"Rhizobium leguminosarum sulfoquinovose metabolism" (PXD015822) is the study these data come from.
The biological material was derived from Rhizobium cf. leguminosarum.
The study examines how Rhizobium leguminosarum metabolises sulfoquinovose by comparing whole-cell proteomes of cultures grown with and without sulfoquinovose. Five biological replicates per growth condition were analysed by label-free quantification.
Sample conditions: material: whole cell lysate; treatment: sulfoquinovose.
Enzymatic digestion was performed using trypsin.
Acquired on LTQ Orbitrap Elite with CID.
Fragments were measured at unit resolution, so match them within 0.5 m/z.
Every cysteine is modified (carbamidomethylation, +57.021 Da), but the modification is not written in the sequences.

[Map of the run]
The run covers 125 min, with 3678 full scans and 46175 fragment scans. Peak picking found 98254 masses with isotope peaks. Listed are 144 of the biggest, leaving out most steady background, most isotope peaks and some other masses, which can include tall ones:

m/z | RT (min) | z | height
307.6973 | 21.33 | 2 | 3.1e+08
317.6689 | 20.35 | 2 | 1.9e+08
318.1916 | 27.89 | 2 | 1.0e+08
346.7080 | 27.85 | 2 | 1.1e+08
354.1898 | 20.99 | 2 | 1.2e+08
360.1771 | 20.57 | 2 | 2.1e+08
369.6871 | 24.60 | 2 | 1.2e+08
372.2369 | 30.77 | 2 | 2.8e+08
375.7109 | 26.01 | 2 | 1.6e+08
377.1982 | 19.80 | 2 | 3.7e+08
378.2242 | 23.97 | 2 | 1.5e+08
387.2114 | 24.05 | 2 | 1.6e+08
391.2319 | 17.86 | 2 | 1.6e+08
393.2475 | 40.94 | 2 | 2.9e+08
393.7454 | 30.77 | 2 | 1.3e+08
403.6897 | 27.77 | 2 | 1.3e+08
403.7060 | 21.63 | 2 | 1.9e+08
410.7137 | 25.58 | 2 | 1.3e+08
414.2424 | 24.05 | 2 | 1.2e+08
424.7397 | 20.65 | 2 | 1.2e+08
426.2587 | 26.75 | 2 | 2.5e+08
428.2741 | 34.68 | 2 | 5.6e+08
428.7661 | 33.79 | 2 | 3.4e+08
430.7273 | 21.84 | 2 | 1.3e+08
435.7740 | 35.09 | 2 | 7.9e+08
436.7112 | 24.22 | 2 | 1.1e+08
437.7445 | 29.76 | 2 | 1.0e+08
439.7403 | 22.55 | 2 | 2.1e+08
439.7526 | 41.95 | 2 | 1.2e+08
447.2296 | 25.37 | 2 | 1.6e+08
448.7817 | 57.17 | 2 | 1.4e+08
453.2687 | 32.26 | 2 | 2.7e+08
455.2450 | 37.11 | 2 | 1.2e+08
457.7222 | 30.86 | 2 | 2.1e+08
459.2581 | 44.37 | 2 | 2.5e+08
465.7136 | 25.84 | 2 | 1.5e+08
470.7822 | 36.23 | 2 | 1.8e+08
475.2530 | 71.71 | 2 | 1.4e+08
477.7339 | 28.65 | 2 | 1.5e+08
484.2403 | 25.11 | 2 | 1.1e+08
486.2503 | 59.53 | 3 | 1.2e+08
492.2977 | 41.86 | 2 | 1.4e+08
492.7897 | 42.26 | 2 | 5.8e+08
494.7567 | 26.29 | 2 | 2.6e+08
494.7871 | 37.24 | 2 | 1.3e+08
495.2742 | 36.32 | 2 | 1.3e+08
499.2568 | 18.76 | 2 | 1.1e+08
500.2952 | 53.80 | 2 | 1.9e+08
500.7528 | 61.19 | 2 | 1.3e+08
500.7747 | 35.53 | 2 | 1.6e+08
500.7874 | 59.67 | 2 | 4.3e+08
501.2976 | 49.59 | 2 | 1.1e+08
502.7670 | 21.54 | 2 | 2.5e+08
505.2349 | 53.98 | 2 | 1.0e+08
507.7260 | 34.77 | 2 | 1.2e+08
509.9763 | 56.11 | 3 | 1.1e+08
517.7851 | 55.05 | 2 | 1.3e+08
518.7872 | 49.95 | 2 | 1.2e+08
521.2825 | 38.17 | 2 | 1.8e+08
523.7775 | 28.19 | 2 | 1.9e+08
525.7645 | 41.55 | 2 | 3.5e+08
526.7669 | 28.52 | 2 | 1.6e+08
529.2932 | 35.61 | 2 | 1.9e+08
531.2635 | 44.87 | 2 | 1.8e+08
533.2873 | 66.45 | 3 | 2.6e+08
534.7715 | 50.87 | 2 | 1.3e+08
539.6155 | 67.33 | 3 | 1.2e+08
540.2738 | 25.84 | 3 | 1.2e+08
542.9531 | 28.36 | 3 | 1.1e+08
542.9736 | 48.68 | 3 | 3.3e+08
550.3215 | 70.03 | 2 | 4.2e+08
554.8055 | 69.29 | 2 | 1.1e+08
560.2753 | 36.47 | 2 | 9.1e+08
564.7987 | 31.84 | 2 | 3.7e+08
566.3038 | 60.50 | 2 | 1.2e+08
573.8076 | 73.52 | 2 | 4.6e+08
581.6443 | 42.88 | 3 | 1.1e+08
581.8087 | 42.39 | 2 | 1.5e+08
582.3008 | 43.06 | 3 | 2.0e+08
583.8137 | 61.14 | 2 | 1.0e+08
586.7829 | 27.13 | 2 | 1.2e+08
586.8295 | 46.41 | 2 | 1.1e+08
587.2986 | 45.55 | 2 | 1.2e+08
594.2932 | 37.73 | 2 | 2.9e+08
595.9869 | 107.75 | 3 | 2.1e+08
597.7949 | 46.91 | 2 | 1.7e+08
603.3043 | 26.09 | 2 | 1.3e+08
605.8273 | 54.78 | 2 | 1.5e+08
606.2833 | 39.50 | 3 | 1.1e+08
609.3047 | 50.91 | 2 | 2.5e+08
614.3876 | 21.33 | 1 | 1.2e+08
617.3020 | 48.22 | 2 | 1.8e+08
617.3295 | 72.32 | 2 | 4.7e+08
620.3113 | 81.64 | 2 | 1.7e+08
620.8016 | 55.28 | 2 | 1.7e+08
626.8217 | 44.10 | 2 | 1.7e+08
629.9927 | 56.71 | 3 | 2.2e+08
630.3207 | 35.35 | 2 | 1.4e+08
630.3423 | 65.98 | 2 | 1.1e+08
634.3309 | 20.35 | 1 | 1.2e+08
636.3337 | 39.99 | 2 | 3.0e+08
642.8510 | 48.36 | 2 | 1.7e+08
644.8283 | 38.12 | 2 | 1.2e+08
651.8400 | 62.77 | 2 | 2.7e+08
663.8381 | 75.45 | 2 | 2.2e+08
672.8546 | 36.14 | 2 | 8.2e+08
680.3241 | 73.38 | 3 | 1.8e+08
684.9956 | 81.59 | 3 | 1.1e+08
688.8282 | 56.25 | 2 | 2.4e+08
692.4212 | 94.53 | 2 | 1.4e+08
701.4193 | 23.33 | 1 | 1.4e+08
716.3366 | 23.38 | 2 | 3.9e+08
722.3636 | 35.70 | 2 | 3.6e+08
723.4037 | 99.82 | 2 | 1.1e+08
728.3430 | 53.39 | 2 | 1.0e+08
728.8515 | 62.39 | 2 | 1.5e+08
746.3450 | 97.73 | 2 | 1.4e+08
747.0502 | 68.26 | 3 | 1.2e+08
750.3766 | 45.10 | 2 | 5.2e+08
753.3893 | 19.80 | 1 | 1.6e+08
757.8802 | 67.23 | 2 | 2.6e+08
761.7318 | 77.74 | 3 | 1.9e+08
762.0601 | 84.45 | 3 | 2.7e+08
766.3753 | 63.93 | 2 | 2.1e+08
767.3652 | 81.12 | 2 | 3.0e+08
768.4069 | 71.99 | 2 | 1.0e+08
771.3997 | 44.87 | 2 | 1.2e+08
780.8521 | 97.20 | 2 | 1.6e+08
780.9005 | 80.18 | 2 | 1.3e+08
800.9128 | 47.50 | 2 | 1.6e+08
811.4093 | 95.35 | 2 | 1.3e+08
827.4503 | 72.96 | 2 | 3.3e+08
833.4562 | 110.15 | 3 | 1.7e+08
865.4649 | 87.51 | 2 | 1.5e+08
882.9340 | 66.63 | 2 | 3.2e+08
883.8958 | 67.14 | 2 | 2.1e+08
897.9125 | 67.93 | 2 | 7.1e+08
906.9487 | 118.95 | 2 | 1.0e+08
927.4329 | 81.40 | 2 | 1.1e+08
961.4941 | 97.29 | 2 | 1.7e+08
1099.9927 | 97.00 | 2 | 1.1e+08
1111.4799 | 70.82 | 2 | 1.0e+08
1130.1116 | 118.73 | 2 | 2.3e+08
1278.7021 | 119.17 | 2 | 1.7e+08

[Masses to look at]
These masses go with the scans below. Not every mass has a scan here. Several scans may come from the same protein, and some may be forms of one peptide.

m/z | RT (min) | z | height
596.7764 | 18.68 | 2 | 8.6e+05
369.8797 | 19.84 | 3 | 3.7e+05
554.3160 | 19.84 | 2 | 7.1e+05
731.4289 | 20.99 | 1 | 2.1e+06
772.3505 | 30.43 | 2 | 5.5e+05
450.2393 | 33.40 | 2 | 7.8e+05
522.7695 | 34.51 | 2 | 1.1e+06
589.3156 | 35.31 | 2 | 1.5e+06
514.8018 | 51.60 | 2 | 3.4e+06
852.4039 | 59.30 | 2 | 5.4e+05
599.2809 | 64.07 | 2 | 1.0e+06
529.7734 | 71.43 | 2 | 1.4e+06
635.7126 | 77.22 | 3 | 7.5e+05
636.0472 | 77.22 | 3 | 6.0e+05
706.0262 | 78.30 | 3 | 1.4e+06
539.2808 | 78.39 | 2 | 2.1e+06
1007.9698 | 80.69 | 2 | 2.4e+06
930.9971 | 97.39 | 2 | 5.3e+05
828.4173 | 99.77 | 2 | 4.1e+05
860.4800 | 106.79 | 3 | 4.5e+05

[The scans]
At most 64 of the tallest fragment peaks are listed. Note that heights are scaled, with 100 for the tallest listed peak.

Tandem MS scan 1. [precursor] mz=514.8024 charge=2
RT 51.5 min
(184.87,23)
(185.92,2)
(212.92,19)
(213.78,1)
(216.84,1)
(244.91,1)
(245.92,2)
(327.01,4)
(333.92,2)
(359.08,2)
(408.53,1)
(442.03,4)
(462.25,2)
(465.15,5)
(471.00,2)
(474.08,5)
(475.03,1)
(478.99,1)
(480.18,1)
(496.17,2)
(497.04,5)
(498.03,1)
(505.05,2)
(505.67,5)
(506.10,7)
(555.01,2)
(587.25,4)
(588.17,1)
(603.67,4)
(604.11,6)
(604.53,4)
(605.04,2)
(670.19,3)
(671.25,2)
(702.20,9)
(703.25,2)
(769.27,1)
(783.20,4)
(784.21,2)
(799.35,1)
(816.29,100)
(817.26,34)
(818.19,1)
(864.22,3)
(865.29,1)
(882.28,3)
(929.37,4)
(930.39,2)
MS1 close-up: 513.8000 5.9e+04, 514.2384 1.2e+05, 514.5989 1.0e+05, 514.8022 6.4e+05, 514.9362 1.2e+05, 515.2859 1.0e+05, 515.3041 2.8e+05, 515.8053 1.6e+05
Ion assignments: 359.08 [y3 +IVK]; 474.08 [y4 +D]; 587.25 [y5 +L]; 702.20 [y6 +D]; 816.29 [y7 +N]; 929.37 [y8 +I]; 465.15 [y8^2]; 212.92 [b2 +VI]; 327.01 [b3 +N]; 442.03 [b4 +D]; 555.01 [b5 +L]; 670.19 [b6 +D]; 783.20 [b7 +I]; 882.28 [b8 +V]; 864.22 [b8-18]; 184.87 [a2]; 505.67 [precursor-18^2]; 475.03 [y4 13C]; 588.17 [y5 13C]; 703.25 [y6 13C]; 784.21 [b7 13C]; 817.26 [y7 13C]; 930.39 [y8 13C]
ID: VINDLDIVK (0.99)
From: DUF1344 domain-containing protein (GGE16_000745, A0AAE2MG50, Rhizobium leguminosarum)

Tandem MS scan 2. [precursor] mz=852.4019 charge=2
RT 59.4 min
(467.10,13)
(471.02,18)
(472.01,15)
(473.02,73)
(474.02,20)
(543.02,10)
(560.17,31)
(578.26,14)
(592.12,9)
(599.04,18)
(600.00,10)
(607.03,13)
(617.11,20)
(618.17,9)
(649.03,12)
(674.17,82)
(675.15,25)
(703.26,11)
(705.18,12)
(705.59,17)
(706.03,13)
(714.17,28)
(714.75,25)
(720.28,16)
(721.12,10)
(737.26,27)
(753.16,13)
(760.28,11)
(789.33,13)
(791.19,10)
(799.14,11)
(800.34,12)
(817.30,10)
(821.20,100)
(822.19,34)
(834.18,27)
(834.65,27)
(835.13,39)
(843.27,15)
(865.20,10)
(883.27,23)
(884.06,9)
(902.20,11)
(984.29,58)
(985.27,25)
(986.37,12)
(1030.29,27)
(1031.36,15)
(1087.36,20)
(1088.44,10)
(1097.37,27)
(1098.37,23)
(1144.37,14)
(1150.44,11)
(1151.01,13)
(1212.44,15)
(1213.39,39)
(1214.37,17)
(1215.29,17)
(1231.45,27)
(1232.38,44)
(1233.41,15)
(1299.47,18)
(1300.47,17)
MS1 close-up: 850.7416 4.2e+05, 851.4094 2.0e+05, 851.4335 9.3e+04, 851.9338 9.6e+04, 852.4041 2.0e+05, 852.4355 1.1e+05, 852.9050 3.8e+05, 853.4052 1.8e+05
Ion assignments: 473.02 [y4]; 560.17 [y5 +S]; 617.11 [y6 +G]; 674.17 [y7 +G]; 821.20 [y8 +F]; 984.29 [y9 +Y]; 1097.37 [y10 +L]; 1212.44 [y11 +D]; 1299.47 [y12 +S]; 714.17 [y13^2 +Q]; 720.28 [b6]; 883.27 [b7 +Y]; 1030.29 [b8 +F]; 1087.36 [b9 +G]; 1144.37 [b10 +G]; 1231.45 [b11 +S]; 703.26 [b6-17]; 865.20 [b7-18]; 1213.39 [b11-18]; 607.03 [b5 or y11^2]; 843.27 [precursor-18^2]; 618.17 [y6 13C]; 675.15 [y7 13C]; 822.19 [y8 13C]; 985.27 [y9 13C]; 1031.36 [b8 13C]; 1088.44 [b9 13C]; 1098.37 [y10 13C]; 1300.47 [y12 13C]
ID: YLQSDLYFGGSPSNR (0.99)
From: AI-2E family transporter (HLI17_06705, A0A7Y2W497, Rhizobium laguerreae)

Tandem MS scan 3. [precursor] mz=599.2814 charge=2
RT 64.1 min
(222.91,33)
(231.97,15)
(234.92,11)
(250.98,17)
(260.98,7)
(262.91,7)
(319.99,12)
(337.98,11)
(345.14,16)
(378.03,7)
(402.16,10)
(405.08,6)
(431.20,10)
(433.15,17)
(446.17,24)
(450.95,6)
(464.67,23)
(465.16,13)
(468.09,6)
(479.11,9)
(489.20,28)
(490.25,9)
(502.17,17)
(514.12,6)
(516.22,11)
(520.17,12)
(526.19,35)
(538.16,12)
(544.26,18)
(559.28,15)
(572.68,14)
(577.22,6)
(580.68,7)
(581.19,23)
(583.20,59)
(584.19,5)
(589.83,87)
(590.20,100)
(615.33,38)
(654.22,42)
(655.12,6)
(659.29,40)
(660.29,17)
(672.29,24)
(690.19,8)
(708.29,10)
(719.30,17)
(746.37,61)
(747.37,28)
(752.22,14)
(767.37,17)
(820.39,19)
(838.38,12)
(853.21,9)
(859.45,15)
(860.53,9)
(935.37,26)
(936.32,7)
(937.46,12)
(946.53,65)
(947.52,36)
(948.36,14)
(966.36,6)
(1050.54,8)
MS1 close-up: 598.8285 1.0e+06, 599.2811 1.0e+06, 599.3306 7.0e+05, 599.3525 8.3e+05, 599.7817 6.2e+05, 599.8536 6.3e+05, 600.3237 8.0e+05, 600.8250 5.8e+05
Ion assignments: 231.97 [y2 +GR]; 345.14 [y3 +I]; 446.17 [y4 +T]; 559.28 [y5 +L]; 719.30 [y6 +C]; 820.39 [y7 +T]; 935.37 [y8 +D]; 468.09 [y8^2]; 262.91 [b2 +DF]; 378.03 [b3 +D]; 479.11 [b4 +T]; 752.22 [b6 +CL]; 853.21 [b7 +T]; 966.36 [b8 +I]; 234.92 [a2]; 450.95 [a4]; 590.20 [precursor-18^2]; 936.32 [y8 13C]
ID: DFDTCLTIGR (0.99)
From: Sorbosone dehydrogenase (BMW22_11230, A0A1L3Z8Y2, Rhizobium leguminosarum)

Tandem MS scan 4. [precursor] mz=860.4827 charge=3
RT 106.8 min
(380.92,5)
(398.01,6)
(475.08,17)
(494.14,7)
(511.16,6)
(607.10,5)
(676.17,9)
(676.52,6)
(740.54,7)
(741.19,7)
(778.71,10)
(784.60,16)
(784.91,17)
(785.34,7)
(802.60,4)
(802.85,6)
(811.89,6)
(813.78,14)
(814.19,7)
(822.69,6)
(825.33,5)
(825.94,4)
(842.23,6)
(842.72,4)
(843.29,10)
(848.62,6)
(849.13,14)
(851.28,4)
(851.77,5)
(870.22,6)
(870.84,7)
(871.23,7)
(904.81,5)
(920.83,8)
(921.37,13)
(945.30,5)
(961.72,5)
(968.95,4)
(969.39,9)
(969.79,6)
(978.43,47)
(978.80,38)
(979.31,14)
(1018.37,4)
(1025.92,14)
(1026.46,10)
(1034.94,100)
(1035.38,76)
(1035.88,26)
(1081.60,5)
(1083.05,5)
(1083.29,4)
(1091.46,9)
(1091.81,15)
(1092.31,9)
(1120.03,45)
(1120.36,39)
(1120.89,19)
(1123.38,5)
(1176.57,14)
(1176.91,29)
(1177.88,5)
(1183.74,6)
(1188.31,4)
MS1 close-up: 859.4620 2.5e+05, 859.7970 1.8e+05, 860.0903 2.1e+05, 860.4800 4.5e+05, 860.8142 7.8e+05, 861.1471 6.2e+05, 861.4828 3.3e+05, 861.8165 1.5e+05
Ion assignments: 813.78 [y14^2]; 921.37 [y16^2 +TL]; 978.43 [y17^2 +D]; 1034.94 [y18^2 +L]; 1091.81 [y19^2 +I]; 1120.03 [y20^2 +G]; 1176.91 [y21^2 +L]; 784.91 [y21^3]
ID: INLGILDTLDNEEIATEIRPLVK (0.90)
From: CpaF family protein (EHI47_02030, A0A444IC40, Rhizobium leguminosarum)

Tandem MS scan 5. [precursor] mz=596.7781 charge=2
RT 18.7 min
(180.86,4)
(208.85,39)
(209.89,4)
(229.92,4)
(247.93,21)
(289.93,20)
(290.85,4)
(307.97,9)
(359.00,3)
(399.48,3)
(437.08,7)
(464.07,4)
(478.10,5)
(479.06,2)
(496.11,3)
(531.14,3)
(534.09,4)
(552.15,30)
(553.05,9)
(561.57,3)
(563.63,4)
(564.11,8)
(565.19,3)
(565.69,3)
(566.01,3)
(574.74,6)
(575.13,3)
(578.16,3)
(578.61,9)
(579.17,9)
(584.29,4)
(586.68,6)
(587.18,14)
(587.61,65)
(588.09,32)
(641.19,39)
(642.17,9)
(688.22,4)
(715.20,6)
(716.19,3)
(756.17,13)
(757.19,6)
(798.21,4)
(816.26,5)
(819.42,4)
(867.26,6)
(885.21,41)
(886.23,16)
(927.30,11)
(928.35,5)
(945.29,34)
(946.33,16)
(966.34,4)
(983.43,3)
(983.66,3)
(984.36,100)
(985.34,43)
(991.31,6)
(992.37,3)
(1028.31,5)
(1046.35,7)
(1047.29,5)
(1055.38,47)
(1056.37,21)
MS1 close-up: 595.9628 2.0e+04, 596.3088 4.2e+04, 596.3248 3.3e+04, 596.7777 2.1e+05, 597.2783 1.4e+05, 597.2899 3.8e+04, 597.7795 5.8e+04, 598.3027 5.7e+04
Ion assignments: 247.93 [y2 +TK]; 478.10 [y4 +TE]; 641.19 [y5 +Y]; 756.17 [y6 +D]; 885.21 [y7 +E]; 984.36 [y8 +V]; 1055.38 [y9 +A]; 208.85 [b2 +HA]; 307.97 [b3 +V]; 437.08 [b4 +E]; 552.15 [b5 +D]; 715.20 [b6 +Y]; 816.26 [b7 +T]; 945.29 [b8 +E]; 1046.35 [b9 +T]; 359.00 [y3-18]; 867.26 [y7-18]; 966.34 [y8-18]; 289.93 [b3-18]; 534.09 [b5-18]; 798.21 [b7-18]; 927.30 [b8-18]; 1028.31 [b9-18]; 587.61 [precursor-18^2]; 553.05 [b5 13C]; 642.17 [y5 13C]; 716.19 [b6 13C]; 757.19 [y6 13C]; 886.23 [y7 13C]; 928.35 [b8-18 13C]; 946.33 [b8 13C]; 985.34 [y8 13C]; 1047.29 [b9 13C]; 1056.37 [y9 13C]
ID: HAVEDYTETK (0.99)
From: Sorbosone dehydrogenase (BMW22_11230, A0A1L3Z8Y2, Rhizobium leguminosarum)

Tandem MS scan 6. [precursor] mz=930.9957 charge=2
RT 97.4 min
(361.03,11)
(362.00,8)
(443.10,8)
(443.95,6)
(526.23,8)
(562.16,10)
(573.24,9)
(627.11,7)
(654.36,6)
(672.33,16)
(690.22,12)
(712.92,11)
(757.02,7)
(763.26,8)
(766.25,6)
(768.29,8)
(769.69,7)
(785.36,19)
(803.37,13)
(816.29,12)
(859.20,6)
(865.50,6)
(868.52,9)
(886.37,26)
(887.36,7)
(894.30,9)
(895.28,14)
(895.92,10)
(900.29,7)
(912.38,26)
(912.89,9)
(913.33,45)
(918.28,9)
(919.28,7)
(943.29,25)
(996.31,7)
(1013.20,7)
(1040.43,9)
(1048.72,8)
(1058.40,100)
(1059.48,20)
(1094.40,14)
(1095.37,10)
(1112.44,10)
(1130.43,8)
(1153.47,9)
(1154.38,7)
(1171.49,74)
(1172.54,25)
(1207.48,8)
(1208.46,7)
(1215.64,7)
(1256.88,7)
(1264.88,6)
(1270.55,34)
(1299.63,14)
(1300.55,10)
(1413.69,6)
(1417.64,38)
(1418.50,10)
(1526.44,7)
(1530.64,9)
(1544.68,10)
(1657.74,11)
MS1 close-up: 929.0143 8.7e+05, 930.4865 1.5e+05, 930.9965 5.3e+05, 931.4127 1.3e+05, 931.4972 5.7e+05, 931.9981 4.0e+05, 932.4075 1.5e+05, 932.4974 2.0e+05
Ion assignments: 562.16 [y5]; 886.37 [y8 +PNL]; 943.29 [y9 +G]; 1058.40 [y10 +N[Deamidated]]; 1171.49 [y11 +L]; 1270.55 [y12 +V]; 1417.64 [y13 +F]; 1530.64 [y14 +I]; 816.29 [y15^2 +T]; 690.22 [b6]; 803.37 [b7 +L]; 918.28 [b8 +N[Deamidated]]; 1299.63 [b12]; 1413.69 [b13 +N]; 1544.68 [b14 +M]; 1657.74 [b15 +L]; 1040.43 [y10-18]; 1153.47 [y11-18]; 573.24 [b5-18]; 672.33 [b6-18]; 785.36 [b7-18]; 900.29 [b8-18]; 887.36 [y8 13C]; 1059.48 [y10 13C]; 1172.54 [y11 13C]; 1300.55 [b12 13C]; 1418.50 [y13 13C]
ID: TQTIFVLN[Deamidated]GPNLNMLGK (0.99)
From: 3-dehydroquinate dehydratase (aroQ, A0A154IBI4, Rhizobium leguminosarum)

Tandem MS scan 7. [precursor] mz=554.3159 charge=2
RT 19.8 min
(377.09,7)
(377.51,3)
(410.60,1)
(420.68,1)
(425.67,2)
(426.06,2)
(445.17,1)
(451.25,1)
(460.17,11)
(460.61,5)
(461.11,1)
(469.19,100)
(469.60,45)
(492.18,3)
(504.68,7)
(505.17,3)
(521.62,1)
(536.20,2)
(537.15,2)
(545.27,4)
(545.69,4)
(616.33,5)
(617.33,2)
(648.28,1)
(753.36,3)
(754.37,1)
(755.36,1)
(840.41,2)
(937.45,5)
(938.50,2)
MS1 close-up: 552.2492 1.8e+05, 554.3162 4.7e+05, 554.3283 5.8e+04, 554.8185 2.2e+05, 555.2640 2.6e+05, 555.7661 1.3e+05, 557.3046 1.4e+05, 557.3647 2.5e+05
Ion assignments: 460.17 [y4]; 616.33 [y6 +GV]; 753.36 [y7 +H]; 377.09 [y7^2]; 937.45 [y9 +PS]; 469.19 [y9^2]; 504.68 [y10^2 +A]; 492.18 [b5]; 648.28 [b7 +GV]; 545.27 [precursor-18^2]; 617.33 [y6 13C]; 754.37 [y7 13C]; 938.50 [y9 13C]
ID: VAPSHGVVVSR (0.99)
From: Sorbosone dehydrogenase (BMW22_11230, A0A1L3Z8Y2, Rhizobium leguminosarum)

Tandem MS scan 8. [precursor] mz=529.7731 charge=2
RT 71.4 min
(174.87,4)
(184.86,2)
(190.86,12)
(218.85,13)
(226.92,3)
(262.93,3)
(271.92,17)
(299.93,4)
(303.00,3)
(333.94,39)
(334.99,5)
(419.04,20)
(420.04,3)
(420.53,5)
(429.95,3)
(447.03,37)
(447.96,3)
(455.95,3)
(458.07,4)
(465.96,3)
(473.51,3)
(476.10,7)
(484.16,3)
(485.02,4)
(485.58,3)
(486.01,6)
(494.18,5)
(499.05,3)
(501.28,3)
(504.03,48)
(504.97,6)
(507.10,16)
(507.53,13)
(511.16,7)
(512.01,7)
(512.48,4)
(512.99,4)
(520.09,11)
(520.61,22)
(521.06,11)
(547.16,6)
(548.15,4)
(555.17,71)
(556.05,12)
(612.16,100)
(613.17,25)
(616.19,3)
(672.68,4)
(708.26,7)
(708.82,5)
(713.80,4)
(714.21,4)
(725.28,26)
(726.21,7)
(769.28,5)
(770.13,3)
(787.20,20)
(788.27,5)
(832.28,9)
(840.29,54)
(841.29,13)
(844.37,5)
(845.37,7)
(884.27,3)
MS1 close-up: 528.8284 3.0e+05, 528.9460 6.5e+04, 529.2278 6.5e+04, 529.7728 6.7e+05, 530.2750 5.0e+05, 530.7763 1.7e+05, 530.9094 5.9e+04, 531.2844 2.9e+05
Ion assignments: 174.87 [y1 +R]; 271.92 [y2 +P]; 458.07 [y3 +W]; 555.17 [y4 +P]; 612.16 [y5 +G]; 725.28 [y6 +L]; 840.29 [y7 +D]; 420.53 [y7^2]; 218.85 [b2 +AF]; 333.94 [b3 +D]; 447.03 [b4 +L]; 504.03 [b5 +G]; 787.20 [b7 +PW]; 884.27 [b8 +P]; 708.26 [y6-17]; 486.01 [b5-18]; 769.28 [b7-18]; 190.86 [a2]; 419.04 [a4]; 476.10 [a5]; 520.61 [precursor-18^2]; 447.96 [b4 13C]; 504.97 [b5 13C]; 556.05 [y4 13C]; 613.17 [y5 13C]; 726.21 [y6 13C]; 770.13 [b7-18 13C]; 788.27 [b7 13C]; 841.29 [y7 13C]
ID: AFDLGPWPR (0.99)
From: Sorbosone dehydrogenase (BMW22_11230, A0A1L3Z8Y2, Rhizobium leguminosarum)

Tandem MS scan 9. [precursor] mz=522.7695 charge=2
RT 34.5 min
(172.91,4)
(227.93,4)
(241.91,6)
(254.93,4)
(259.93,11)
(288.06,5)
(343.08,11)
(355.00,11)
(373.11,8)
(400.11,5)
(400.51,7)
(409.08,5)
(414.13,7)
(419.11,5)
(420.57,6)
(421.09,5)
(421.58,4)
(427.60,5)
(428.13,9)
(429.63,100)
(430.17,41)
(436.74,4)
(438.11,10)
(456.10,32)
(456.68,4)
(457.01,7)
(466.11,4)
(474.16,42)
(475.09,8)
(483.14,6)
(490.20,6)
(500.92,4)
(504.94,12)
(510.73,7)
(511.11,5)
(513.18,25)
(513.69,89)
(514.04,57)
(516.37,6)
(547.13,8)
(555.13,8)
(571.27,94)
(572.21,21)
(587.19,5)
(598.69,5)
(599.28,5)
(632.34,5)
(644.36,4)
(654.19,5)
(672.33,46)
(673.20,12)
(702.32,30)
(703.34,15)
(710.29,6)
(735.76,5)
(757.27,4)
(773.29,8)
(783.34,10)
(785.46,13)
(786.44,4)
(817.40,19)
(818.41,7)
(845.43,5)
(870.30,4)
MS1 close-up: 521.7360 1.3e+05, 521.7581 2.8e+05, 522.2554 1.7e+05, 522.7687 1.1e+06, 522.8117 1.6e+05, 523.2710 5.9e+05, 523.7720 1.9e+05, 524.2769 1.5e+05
Ion assignments: 288.06 [y2 +IR]; 571.27 [y5 +PGE]; 672.33 [y6 +T]; 785.46 [y7 +L]; 436.74 [y8^2 +S]; 259.93 [b3 +DGS]; 373.11 [b4 +L]; 757.27 [b8]; 870.30 [b9 +I]; 355.00 [b4-18]; 474.16 [b5 or y4]; 513.69 [precursor-18^2]; 572.21 [y5 13C]; 673.20 [y6 13C]; 786.44 [y7 13C]
ID: DGSLTPGEIR (0.90)
From: Calcium-binding protein (A4U53_11190, A0A179C170, Rhizobium leguminosarum)

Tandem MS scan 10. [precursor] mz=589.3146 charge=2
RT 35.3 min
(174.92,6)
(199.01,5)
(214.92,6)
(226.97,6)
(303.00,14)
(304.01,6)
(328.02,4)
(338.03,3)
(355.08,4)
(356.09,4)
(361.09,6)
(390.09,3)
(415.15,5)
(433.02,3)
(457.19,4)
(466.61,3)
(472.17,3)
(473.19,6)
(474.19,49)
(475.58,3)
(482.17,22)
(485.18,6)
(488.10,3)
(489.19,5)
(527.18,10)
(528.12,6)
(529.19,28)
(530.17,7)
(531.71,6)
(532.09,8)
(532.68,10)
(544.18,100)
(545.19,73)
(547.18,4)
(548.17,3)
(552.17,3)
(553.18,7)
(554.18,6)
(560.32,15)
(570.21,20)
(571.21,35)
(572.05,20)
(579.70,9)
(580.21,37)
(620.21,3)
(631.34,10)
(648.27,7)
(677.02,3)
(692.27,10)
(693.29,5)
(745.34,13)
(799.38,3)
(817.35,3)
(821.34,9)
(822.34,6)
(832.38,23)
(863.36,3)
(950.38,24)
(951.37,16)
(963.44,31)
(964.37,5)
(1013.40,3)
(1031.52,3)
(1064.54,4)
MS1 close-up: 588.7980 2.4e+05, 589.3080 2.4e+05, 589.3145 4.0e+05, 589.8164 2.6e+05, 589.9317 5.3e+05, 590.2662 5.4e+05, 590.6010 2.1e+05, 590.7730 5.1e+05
Ion assignments: 361.09 [y3 +TLK]; 489.19 [y4 +Q]; 560.32 [y5 +A]; 631.34 [y6 +A]; 745.34 [y7 +N]; 832.38 [y8 +S]; 963.44 [y9 +M]; 482.17 [y9^2]; 1064.54 [y10 +T]; 532.68 [y10^2]; 433.02 [b4]; 547.18 [b5 +N]; 817.35 [b8 +AAQ]; 1031.52 [b10 +TL]; 472.17 [y4-17]; 415.15 [b4-18]; 529.19 [b5-18]; 799.38 [b8-18]; 1013.40 [b10-18]; 580.21 [precursor-18^2]; 964.37 [y9 13C]
ID: LTMSNAAQTLK (0.99)
From: Sorbosone dehydrogenase (BMW22_11230, A0A1L3Z8Y2, Rhizobium leguminosarum)

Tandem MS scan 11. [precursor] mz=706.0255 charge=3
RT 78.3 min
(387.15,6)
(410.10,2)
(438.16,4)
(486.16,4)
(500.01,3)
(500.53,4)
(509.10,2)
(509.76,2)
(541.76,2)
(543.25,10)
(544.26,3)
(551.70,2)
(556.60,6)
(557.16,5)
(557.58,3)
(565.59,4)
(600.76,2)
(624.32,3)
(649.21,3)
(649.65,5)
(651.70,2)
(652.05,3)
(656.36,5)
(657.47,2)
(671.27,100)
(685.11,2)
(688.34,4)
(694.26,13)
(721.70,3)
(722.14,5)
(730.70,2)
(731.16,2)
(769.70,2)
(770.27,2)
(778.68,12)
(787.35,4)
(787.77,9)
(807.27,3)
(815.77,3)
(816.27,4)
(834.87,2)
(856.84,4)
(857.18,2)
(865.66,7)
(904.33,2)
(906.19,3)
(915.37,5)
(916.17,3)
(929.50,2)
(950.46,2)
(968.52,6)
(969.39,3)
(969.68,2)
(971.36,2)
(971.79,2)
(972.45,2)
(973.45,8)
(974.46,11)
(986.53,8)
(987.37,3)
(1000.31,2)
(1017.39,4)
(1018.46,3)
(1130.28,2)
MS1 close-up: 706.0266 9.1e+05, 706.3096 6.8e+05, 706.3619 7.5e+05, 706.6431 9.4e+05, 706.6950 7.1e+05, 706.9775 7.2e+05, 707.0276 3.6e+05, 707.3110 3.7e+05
Ion assignments: 387.15 [y3 +VLR]; 486.16 [y4 +V]; 543.25 [y5 +G]; 656.36 [y6 +L]; 929.50 [y9 +DGT]; 986.53 [y10 +G]; 600.76 [y12^2 +TL]; 1017.39 [b9]; 651.70 [b12^2 +LGD]; 787.77 [b15^2 +GTL]; 815.77 [b16^2 +G]; 971.36 [b19^2 +VVL]; 671.27 [b13-18^2]; 778.68 [b15-18^2 or b15-17^2]; 544.26 [y5 13C]; 657.47 [y6 13C]; 987.37 [y10 13C]; 1018.46 [b9 13C]
ID: DLHGESYNTLGDGTLGVVLR (0.99)
From: Sorbosone dehydrogenase (BMW22_11230, A0A1L3Z8Y2, Rhizobium leguminosarum)

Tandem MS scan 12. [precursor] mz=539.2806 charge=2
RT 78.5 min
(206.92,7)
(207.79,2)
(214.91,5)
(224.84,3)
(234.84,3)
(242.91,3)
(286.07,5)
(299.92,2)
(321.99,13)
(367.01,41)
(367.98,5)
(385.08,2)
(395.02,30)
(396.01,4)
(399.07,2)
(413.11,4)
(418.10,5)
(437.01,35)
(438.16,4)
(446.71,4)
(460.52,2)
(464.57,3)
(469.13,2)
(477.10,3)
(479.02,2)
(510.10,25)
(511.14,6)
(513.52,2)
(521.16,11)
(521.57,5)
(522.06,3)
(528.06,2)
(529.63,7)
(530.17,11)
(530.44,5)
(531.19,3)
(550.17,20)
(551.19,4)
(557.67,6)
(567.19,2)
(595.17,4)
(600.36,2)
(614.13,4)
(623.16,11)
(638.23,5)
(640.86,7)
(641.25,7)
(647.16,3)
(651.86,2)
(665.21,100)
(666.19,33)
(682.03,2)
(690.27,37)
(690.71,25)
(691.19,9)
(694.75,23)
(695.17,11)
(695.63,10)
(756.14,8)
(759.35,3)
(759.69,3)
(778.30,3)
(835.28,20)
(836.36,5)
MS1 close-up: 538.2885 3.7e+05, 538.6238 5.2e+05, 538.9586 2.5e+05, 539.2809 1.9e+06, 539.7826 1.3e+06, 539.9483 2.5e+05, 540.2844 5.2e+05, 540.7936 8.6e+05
Ion assignments: 321.99 [y2 +FR]; 437.01 [y3 +D]; 550.17 [y4 +I]; 665.21 [y5 +D]; 778.30 [y6 +L]; 835.28 [y7 +G]; 418.10 [y7^2]; 242.91 [b2 +EL]; 413.11 [b4 +GL]; 528.06 [b5 +D]; 641.25 [b6 +I]; 756.14 [b7 +D]; 647.16 [y5-18]; 395.02 [b4-18]; 510.10 [b5-18]; 623.16 [b6-18]; 214.91 [a2]; 385.08 [a4]; 530.17 [precursor-18^2]; 396.01 [b4-18 13C]; 438.16 [y3 13C]; 511.14 [b5-18 13C]; 551.19 [y4 13C]; 666.19 [y5 13C]; 836.36 [y7 13C]
ID: ELGLDIDFR (0.50) / ELGIDIDFR (0.50)
From: 3-dehydroquinate dehydratase (aroQ, A0A154IBI4, Rhizobium leguminosarum)

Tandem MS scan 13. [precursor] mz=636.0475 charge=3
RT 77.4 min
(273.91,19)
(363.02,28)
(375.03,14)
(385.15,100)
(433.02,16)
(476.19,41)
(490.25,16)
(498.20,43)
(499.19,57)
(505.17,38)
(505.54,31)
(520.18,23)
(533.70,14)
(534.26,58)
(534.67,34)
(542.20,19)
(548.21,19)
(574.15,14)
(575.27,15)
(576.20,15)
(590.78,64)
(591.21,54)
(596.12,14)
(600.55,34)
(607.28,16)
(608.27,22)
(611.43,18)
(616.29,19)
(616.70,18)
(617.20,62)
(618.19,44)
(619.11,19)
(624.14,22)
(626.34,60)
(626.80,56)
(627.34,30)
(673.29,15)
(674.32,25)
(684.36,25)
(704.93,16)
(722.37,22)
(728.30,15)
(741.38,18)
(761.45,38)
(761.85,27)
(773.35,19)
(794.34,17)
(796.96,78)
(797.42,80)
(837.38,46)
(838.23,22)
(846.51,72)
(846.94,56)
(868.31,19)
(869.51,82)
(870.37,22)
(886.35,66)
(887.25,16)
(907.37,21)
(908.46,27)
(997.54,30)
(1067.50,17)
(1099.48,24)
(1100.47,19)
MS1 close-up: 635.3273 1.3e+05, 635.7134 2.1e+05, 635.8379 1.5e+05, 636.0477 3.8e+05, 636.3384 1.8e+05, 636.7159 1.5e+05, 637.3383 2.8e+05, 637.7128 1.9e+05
Ion assignments: 684.36 [y6]; 741.38 [y7 +G]; 626.80 [y12^2]; 704.93 [y13^2 +R]; 761.45 [y14^2 +I]; 797.42 [y15^2 +A]; 846.51 [y16^2 +V]; 476.19 [b9^2]; 611.43 [b12^2 +VDG]
ID: VNVAIRPISVDGPLVSIR at M+1 (0.98)
From: CpaF family protein (EHI47_02030, A0A444IC40, Rhizobium leguminosarum)

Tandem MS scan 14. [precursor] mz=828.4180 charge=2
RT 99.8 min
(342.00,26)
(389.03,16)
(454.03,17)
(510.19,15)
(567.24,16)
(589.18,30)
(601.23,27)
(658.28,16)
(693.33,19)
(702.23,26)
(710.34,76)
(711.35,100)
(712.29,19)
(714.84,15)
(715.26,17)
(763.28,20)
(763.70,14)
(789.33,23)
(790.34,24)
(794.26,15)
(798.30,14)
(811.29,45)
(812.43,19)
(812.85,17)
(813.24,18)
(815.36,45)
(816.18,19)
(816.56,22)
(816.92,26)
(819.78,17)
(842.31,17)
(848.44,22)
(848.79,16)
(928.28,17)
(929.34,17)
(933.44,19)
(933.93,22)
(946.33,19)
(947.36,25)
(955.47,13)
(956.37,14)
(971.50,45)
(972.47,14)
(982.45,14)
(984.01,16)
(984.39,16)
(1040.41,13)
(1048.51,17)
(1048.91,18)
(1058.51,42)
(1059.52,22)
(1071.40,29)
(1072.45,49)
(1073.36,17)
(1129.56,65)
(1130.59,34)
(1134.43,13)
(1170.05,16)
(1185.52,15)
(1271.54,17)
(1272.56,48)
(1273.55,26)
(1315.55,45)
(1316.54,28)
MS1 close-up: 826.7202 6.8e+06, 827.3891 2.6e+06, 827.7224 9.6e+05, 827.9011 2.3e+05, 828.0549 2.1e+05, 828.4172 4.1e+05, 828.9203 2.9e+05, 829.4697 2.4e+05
Ion assignments: 342.00 [y3 +PLL]; 710.34 [y6 +PDR]; 956.37 [y8 +DM]; 1071.40 [y9 +D]; 1271.54 [y11 +SI]; 815.36 [b8]; 946.33 [b9 +M]; 454.03 [b5-18]; 567.24 [b6-18]; 928.28 [b9-18]; 693.33 [y6-17 or y12^2]; 816.18 [b8 13C]
ID: DGVISIDDMPDRPLL (0.99)
From: Calcium-binding protein (A4U53_11190, A0A179C170, Rhizobium leguminosarum)

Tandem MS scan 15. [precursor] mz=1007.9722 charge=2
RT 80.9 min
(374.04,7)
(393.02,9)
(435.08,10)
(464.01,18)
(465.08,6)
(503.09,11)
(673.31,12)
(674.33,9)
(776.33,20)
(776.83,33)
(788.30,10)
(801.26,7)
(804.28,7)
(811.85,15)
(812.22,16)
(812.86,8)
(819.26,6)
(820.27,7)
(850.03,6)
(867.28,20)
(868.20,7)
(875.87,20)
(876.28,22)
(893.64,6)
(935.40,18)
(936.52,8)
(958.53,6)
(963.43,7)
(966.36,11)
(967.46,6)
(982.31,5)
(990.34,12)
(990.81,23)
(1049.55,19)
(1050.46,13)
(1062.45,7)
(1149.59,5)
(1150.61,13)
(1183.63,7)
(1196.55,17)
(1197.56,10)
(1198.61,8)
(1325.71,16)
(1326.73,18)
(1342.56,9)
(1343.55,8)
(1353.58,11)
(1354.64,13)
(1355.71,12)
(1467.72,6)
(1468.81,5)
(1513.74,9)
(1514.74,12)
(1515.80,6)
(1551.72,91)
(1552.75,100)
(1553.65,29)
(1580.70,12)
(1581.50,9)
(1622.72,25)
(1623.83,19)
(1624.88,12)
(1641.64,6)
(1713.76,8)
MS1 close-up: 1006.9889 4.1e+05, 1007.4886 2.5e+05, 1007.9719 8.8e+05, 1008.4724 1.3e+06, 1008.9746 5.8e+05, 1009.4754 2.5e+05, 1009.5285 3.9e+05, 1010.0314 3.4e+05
Ion assignments: 503.09 [y5]; 673.31 [y7 +GL]; 788.30 [y8 +D]; 935.40 [y9 +F]; 1049.55 [y10 +N]; 1196.55 [y11 +F]; 1325.71 [y12 +E]; 1551.72 [y14 +PE]; 776.83 [y14^2]; 1622.72 [y15 +A]; 811.85 [y15^2]; 875.87 [y16^2 +Q]; 393.02 [b3 +TYQ]; 819.26 [b7]; 966.36 [b8 +F]; 1342.56 [b11 +NFD]; 1641.64 [b14 +GLE]; 801.26 [b7-18]; 1062.45 [b9-18]; 936.52 [y9 13C]; 967.46 [b8 13C]; 1050.46 [y10 13C]; 1197.56 [y11 13C]; 1343.55 [b11 13C]; 1552.75 [y14 13C]; 1623.83 [y15 13C]
ID: TYQAPEEFNFDGLEAGVK (0.99)
From: DUF1344 domain-containing protein (GGE16_000745, A0AAE2MG50, Rhizobium leguminosarum)

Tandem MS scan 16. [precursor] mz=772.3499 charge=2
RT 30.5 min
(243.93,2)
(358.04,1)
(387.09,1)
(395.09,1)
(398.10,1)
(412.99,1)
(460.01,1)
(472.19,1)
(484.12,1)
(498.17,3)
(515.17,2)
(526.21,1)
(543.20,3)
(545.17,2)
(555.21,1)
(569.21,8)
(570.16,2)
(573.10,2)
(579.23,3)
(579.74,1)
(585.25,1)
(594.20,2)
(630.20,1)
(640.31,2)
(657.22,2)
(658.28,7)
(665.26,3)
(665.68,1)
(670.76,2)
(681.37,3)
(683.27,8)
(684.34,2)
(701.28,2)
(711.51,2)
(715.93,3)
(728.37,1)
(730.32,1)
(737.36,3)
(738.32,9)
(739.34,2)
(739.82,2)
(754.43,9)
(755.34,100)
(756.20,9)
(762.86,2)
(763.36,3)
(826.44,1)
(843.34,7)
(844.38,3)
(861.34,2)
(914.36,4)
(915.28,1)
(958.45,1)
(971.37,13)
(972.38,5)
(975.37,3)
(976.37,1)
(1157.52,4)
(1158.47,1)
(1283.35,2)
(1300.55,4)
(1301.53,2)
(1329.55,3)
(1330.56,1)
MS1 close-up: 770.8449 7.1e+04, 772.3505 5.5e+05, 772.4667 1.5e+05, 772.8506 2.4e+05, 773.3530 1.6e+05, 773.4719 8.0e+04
Ion assignments: 472.19 [y4]; 569.21 [y5 +P]; 914.36 [y8 +ACN]; 971.37 [y9 +G]; 1157.52 [y10 +W]; 579.23 [y10^2]; 1329.55 [y12 +GD]; 715.93 [y13^2 +T]; 573.10 [b5]; 701.28 [b7 +GA]; 861.34 [b8 +C]; 975.37 [b9 +N]; 1300.55 [b12 +PNN]; 545.17 [a5]; 763.36 [precursor-18^2]; 570.16 [y5 13C]; 915.28 [y8 13C]; 972.38 [y9 13C]; 976.37 [b9 13C]; 1301.53 [b12 13C]; 1330.56 [y12 13C]
ID: ITGDWGACNPNNPK (0.99)
From: MBL fold metallo-hydrolase (HLI17_27350, A0A7Y2W841, Rhizobium laguerreae)

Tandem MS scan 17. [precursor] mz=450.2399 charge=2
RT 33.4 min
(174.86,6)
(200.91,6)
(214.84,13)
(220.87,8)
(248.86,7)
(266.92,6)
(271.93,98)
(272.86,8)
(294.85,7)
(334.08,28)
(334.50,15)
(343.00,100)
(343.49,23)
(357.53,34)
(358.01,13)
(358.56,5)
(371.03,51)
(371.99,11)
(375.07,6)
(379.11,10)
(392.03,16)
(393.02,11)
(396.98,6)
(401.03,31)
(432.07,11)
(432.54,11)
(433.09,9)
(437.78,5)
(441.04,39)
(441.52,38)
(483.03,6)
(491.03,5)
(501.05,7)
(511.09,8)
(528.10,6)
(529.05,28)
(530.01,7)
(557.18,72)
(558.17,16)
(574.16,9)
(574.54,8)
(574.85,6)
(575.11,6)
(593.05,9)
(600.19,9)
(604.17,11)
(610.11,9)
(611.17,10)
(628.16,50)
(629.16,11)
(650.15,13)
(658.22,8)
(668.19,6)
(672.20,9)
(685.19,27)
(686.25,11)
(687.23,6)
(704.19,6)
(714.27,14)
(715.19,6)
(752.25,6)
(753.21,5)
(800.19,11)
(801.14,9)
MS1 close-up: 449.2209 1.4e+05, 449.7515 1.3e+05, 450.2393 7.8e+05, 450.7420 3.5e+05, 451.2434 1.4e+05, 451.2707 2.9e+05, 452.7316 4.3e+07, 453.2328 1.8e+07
Ion assignments: 174.86 [y1 +R]; 271.93 [y2 +P]; 371.03 [y3 +V]; 557.18 [y4 +W]; 685.19 [y5 +Q]; 800.19 [y6 +D]; 401.03 [y6^2]; 214.84 [b2 +VD]; 343.00 [b3 +Q]; 529.05 [b4 +W]; 628.16 [b5 +V]; 668.19 [y5-17]; 511.09 [b4-18]; 610.11 [b5-18]; 611.17 [b5-17]; 501.05 [a4]; 600.19 [a5]; 441.04 [precursor-18^2]; 371.99 [y3 13C]; 530.01 [b4 13C]; 558.17 [y4 13C]; 629.16 [b5 13C]; 686.25 [y5 13C]
ID: VDQWVPR (0.99)
From: AI-2E family transporter (HLI17_06705, A0A7Y2W497, Rhizobium laguerreae)

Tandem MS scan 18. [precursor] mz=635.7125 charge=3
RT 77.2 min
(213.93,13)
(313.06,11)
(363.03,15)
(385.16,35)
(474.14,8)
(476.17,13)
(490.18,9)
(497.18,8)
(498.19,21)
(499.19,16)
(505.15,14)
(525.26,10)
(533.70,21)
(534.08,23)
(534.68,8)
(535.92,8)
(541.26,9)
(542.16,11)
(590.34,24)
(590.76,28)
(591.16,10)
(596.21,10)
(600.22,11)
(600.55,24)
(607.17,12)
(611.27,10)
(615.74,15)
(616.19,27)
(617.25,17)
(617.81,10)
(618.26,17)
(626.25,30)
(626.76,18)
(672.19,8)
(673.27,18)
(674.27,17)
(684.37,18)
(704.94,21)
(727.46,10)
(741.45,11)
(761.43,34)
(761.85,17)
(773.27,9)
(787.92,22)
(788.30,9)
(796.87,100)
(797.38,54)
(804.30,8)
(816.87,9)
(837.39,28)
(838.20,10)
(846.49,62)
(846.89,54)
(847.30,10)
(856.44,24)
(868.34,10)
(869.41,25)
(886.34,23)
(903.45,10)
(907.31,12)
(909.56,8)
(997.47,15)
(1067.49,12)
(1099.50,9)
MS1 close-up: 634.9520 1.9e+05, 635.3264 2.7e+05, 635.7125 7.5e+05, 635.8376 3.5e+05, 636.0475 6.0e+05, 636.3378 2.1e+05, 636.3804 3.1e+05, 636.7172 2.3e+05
Ion assignments: 474.14 [y4]; 684.37 [y6 +PL]; 741.45 [y7 +G]; 856.44 [y8 +D]; 626.76 [y12^2]; 704.94 [y13^2 +R]; 761.43 [y14^2 +I]; 796.87 [y15^2 +A]; 846.49 [y16^2 +V]; 903.45 [y17^2 +N]; 213.93 [b2 +VN]; 313.06 [b3 +V]; 497.18 [b5 +AI]; 476.17 [b9^2]; 525.26 [b10^2 +V]; 611.27 [b12^2 +DG]
ID: VNVAIRPISVDGPLVSIR (0.99)
From: CpaF family protein (EHI47_02030, A0A444IC40, Rhizobium leguminosarum)

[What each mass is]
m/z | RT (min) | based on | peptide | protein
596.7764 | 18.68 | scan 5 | HAVEDYTETK | Sorbosone dehydrogenase (A0A1L3Z8Y2)
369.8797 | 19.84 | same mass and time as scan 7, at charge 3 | VAPSHGVVVSR | Sorbosone dehydrogenase (A0A1L3Z8Y2)
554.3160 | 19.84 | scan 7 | VAPSHGVVVSR | Sorbosone dehydrogenase (A0A1L3Z8Y2)
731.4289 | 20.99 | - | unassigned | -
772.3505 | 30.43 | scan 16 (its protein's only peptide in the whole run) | ITGDWGACNPNNPK | MBL fold metallo-hydrolase (A0A7Y2W841) (rests on one peptide)
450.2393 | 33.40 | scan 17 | VDQWVPR | AI-2E family transporter (A0A7Y2W497)
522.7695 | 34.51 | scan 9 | DGSLTPGEIR | Calcium-binding protein (A0A179C170)
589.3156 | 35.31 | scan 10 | LTMSNAAQTLK | Sorbosone dehydrogenase (A0A1L3Z8Y2)
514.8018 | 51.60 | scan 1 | VINDLDIVK | DUF1344 domain-containing protein (A0AAE2MG50)
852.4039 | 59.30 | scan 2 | YLQSDLYFGGSPSNR | AI-2E family transporter (A0A7Y2W497)
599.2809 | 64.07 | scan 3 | DFDTCLTIGR | Sorbosone dehydrogenase (A0A1L3Z8Y2)
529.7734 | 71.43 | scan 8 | AFDLGPWPR | Sorbosone dehydrogenase (A0A1L3Z8Y2)
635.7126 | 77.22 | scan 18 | VNVAIRPISVDGPLVSIR | CpaF family protein (A0A444IC40)
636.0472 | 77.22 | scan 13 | VNVAIRPISVDGPLVSIR at M+1 | CpaF family protein (A0A444IC40)
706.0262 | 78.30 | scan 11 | DLHGESYNTLGDGTLGVVLR | Sorbosone dehydrogenase (A0A1L3Z8Y2)
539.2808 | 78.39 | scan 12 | ELGLDIDFR (I or L uncertain) | aroQ
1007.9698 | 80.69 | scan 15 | TYQAPEEFNFDGLEAGVK | DUF1344 domain-containing protein (A0AAE2MG50)
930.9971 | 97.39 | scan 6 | TQTIFVLN[Deamidated]GPNLNMLGK | aroQ
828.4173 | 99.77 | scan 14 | DGVISIDDMPDRPLL | Calcium-binding protein (A0A179C170)
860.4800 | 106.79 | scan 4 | INLGILDTLDNEEIATEIRPLVK | CpaF family protein (A0A444IC40)

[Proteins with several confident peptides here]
- Scans 1 and 15: 2 peptides of DUF1344 domain-containing protein (GGE16_000745, A0AAE2MG50, Rhizobium leguminosarum). These scans cover residues 67-84 and 97-105 of its 105 residues.
- Scans 2 and 17: 2 peptides of AI-2E family transporter (HLI17_06705, A0A7Y2W497, Rhizobium laguerreae). These scans cover residues 186-192 and 350-364 of its 374 residues.
- Scans 3, 5, 7, 8, 10 and 11: 6 peptides of Sorbosone dehydrogenase (BMW22_11230, A0A1L3Z8Y2, Rhizobium leguminosarum). These scans cover residues 37-47, 66-74, 133-152, 248-258, 431-440 and 476-485 of its 506 residues.
- Scans 4, 13 and 18: 2 peptides of CpaF family protein (EHI47_02030, A0A444IC40, Rhizobium leguminosarum). These scans cover residues 72-94 and 199-216 of its 482 residues.
- Scans 6 and 12: 2 peptides of 3-dehydroquinate dehydratase (aroQ, A0A154IBI4, Rhizobium leguminosarum). These scans cover residues 2-18 and 42-50 of its 145 residues.
- Scans 9 and 14: 2 peptides of Calcium-binding protein (A4U53_11190, A0A179C170, Rhizobium leguminosarum). These scans cover residues 89-98 and 199-213 of its 213 residues.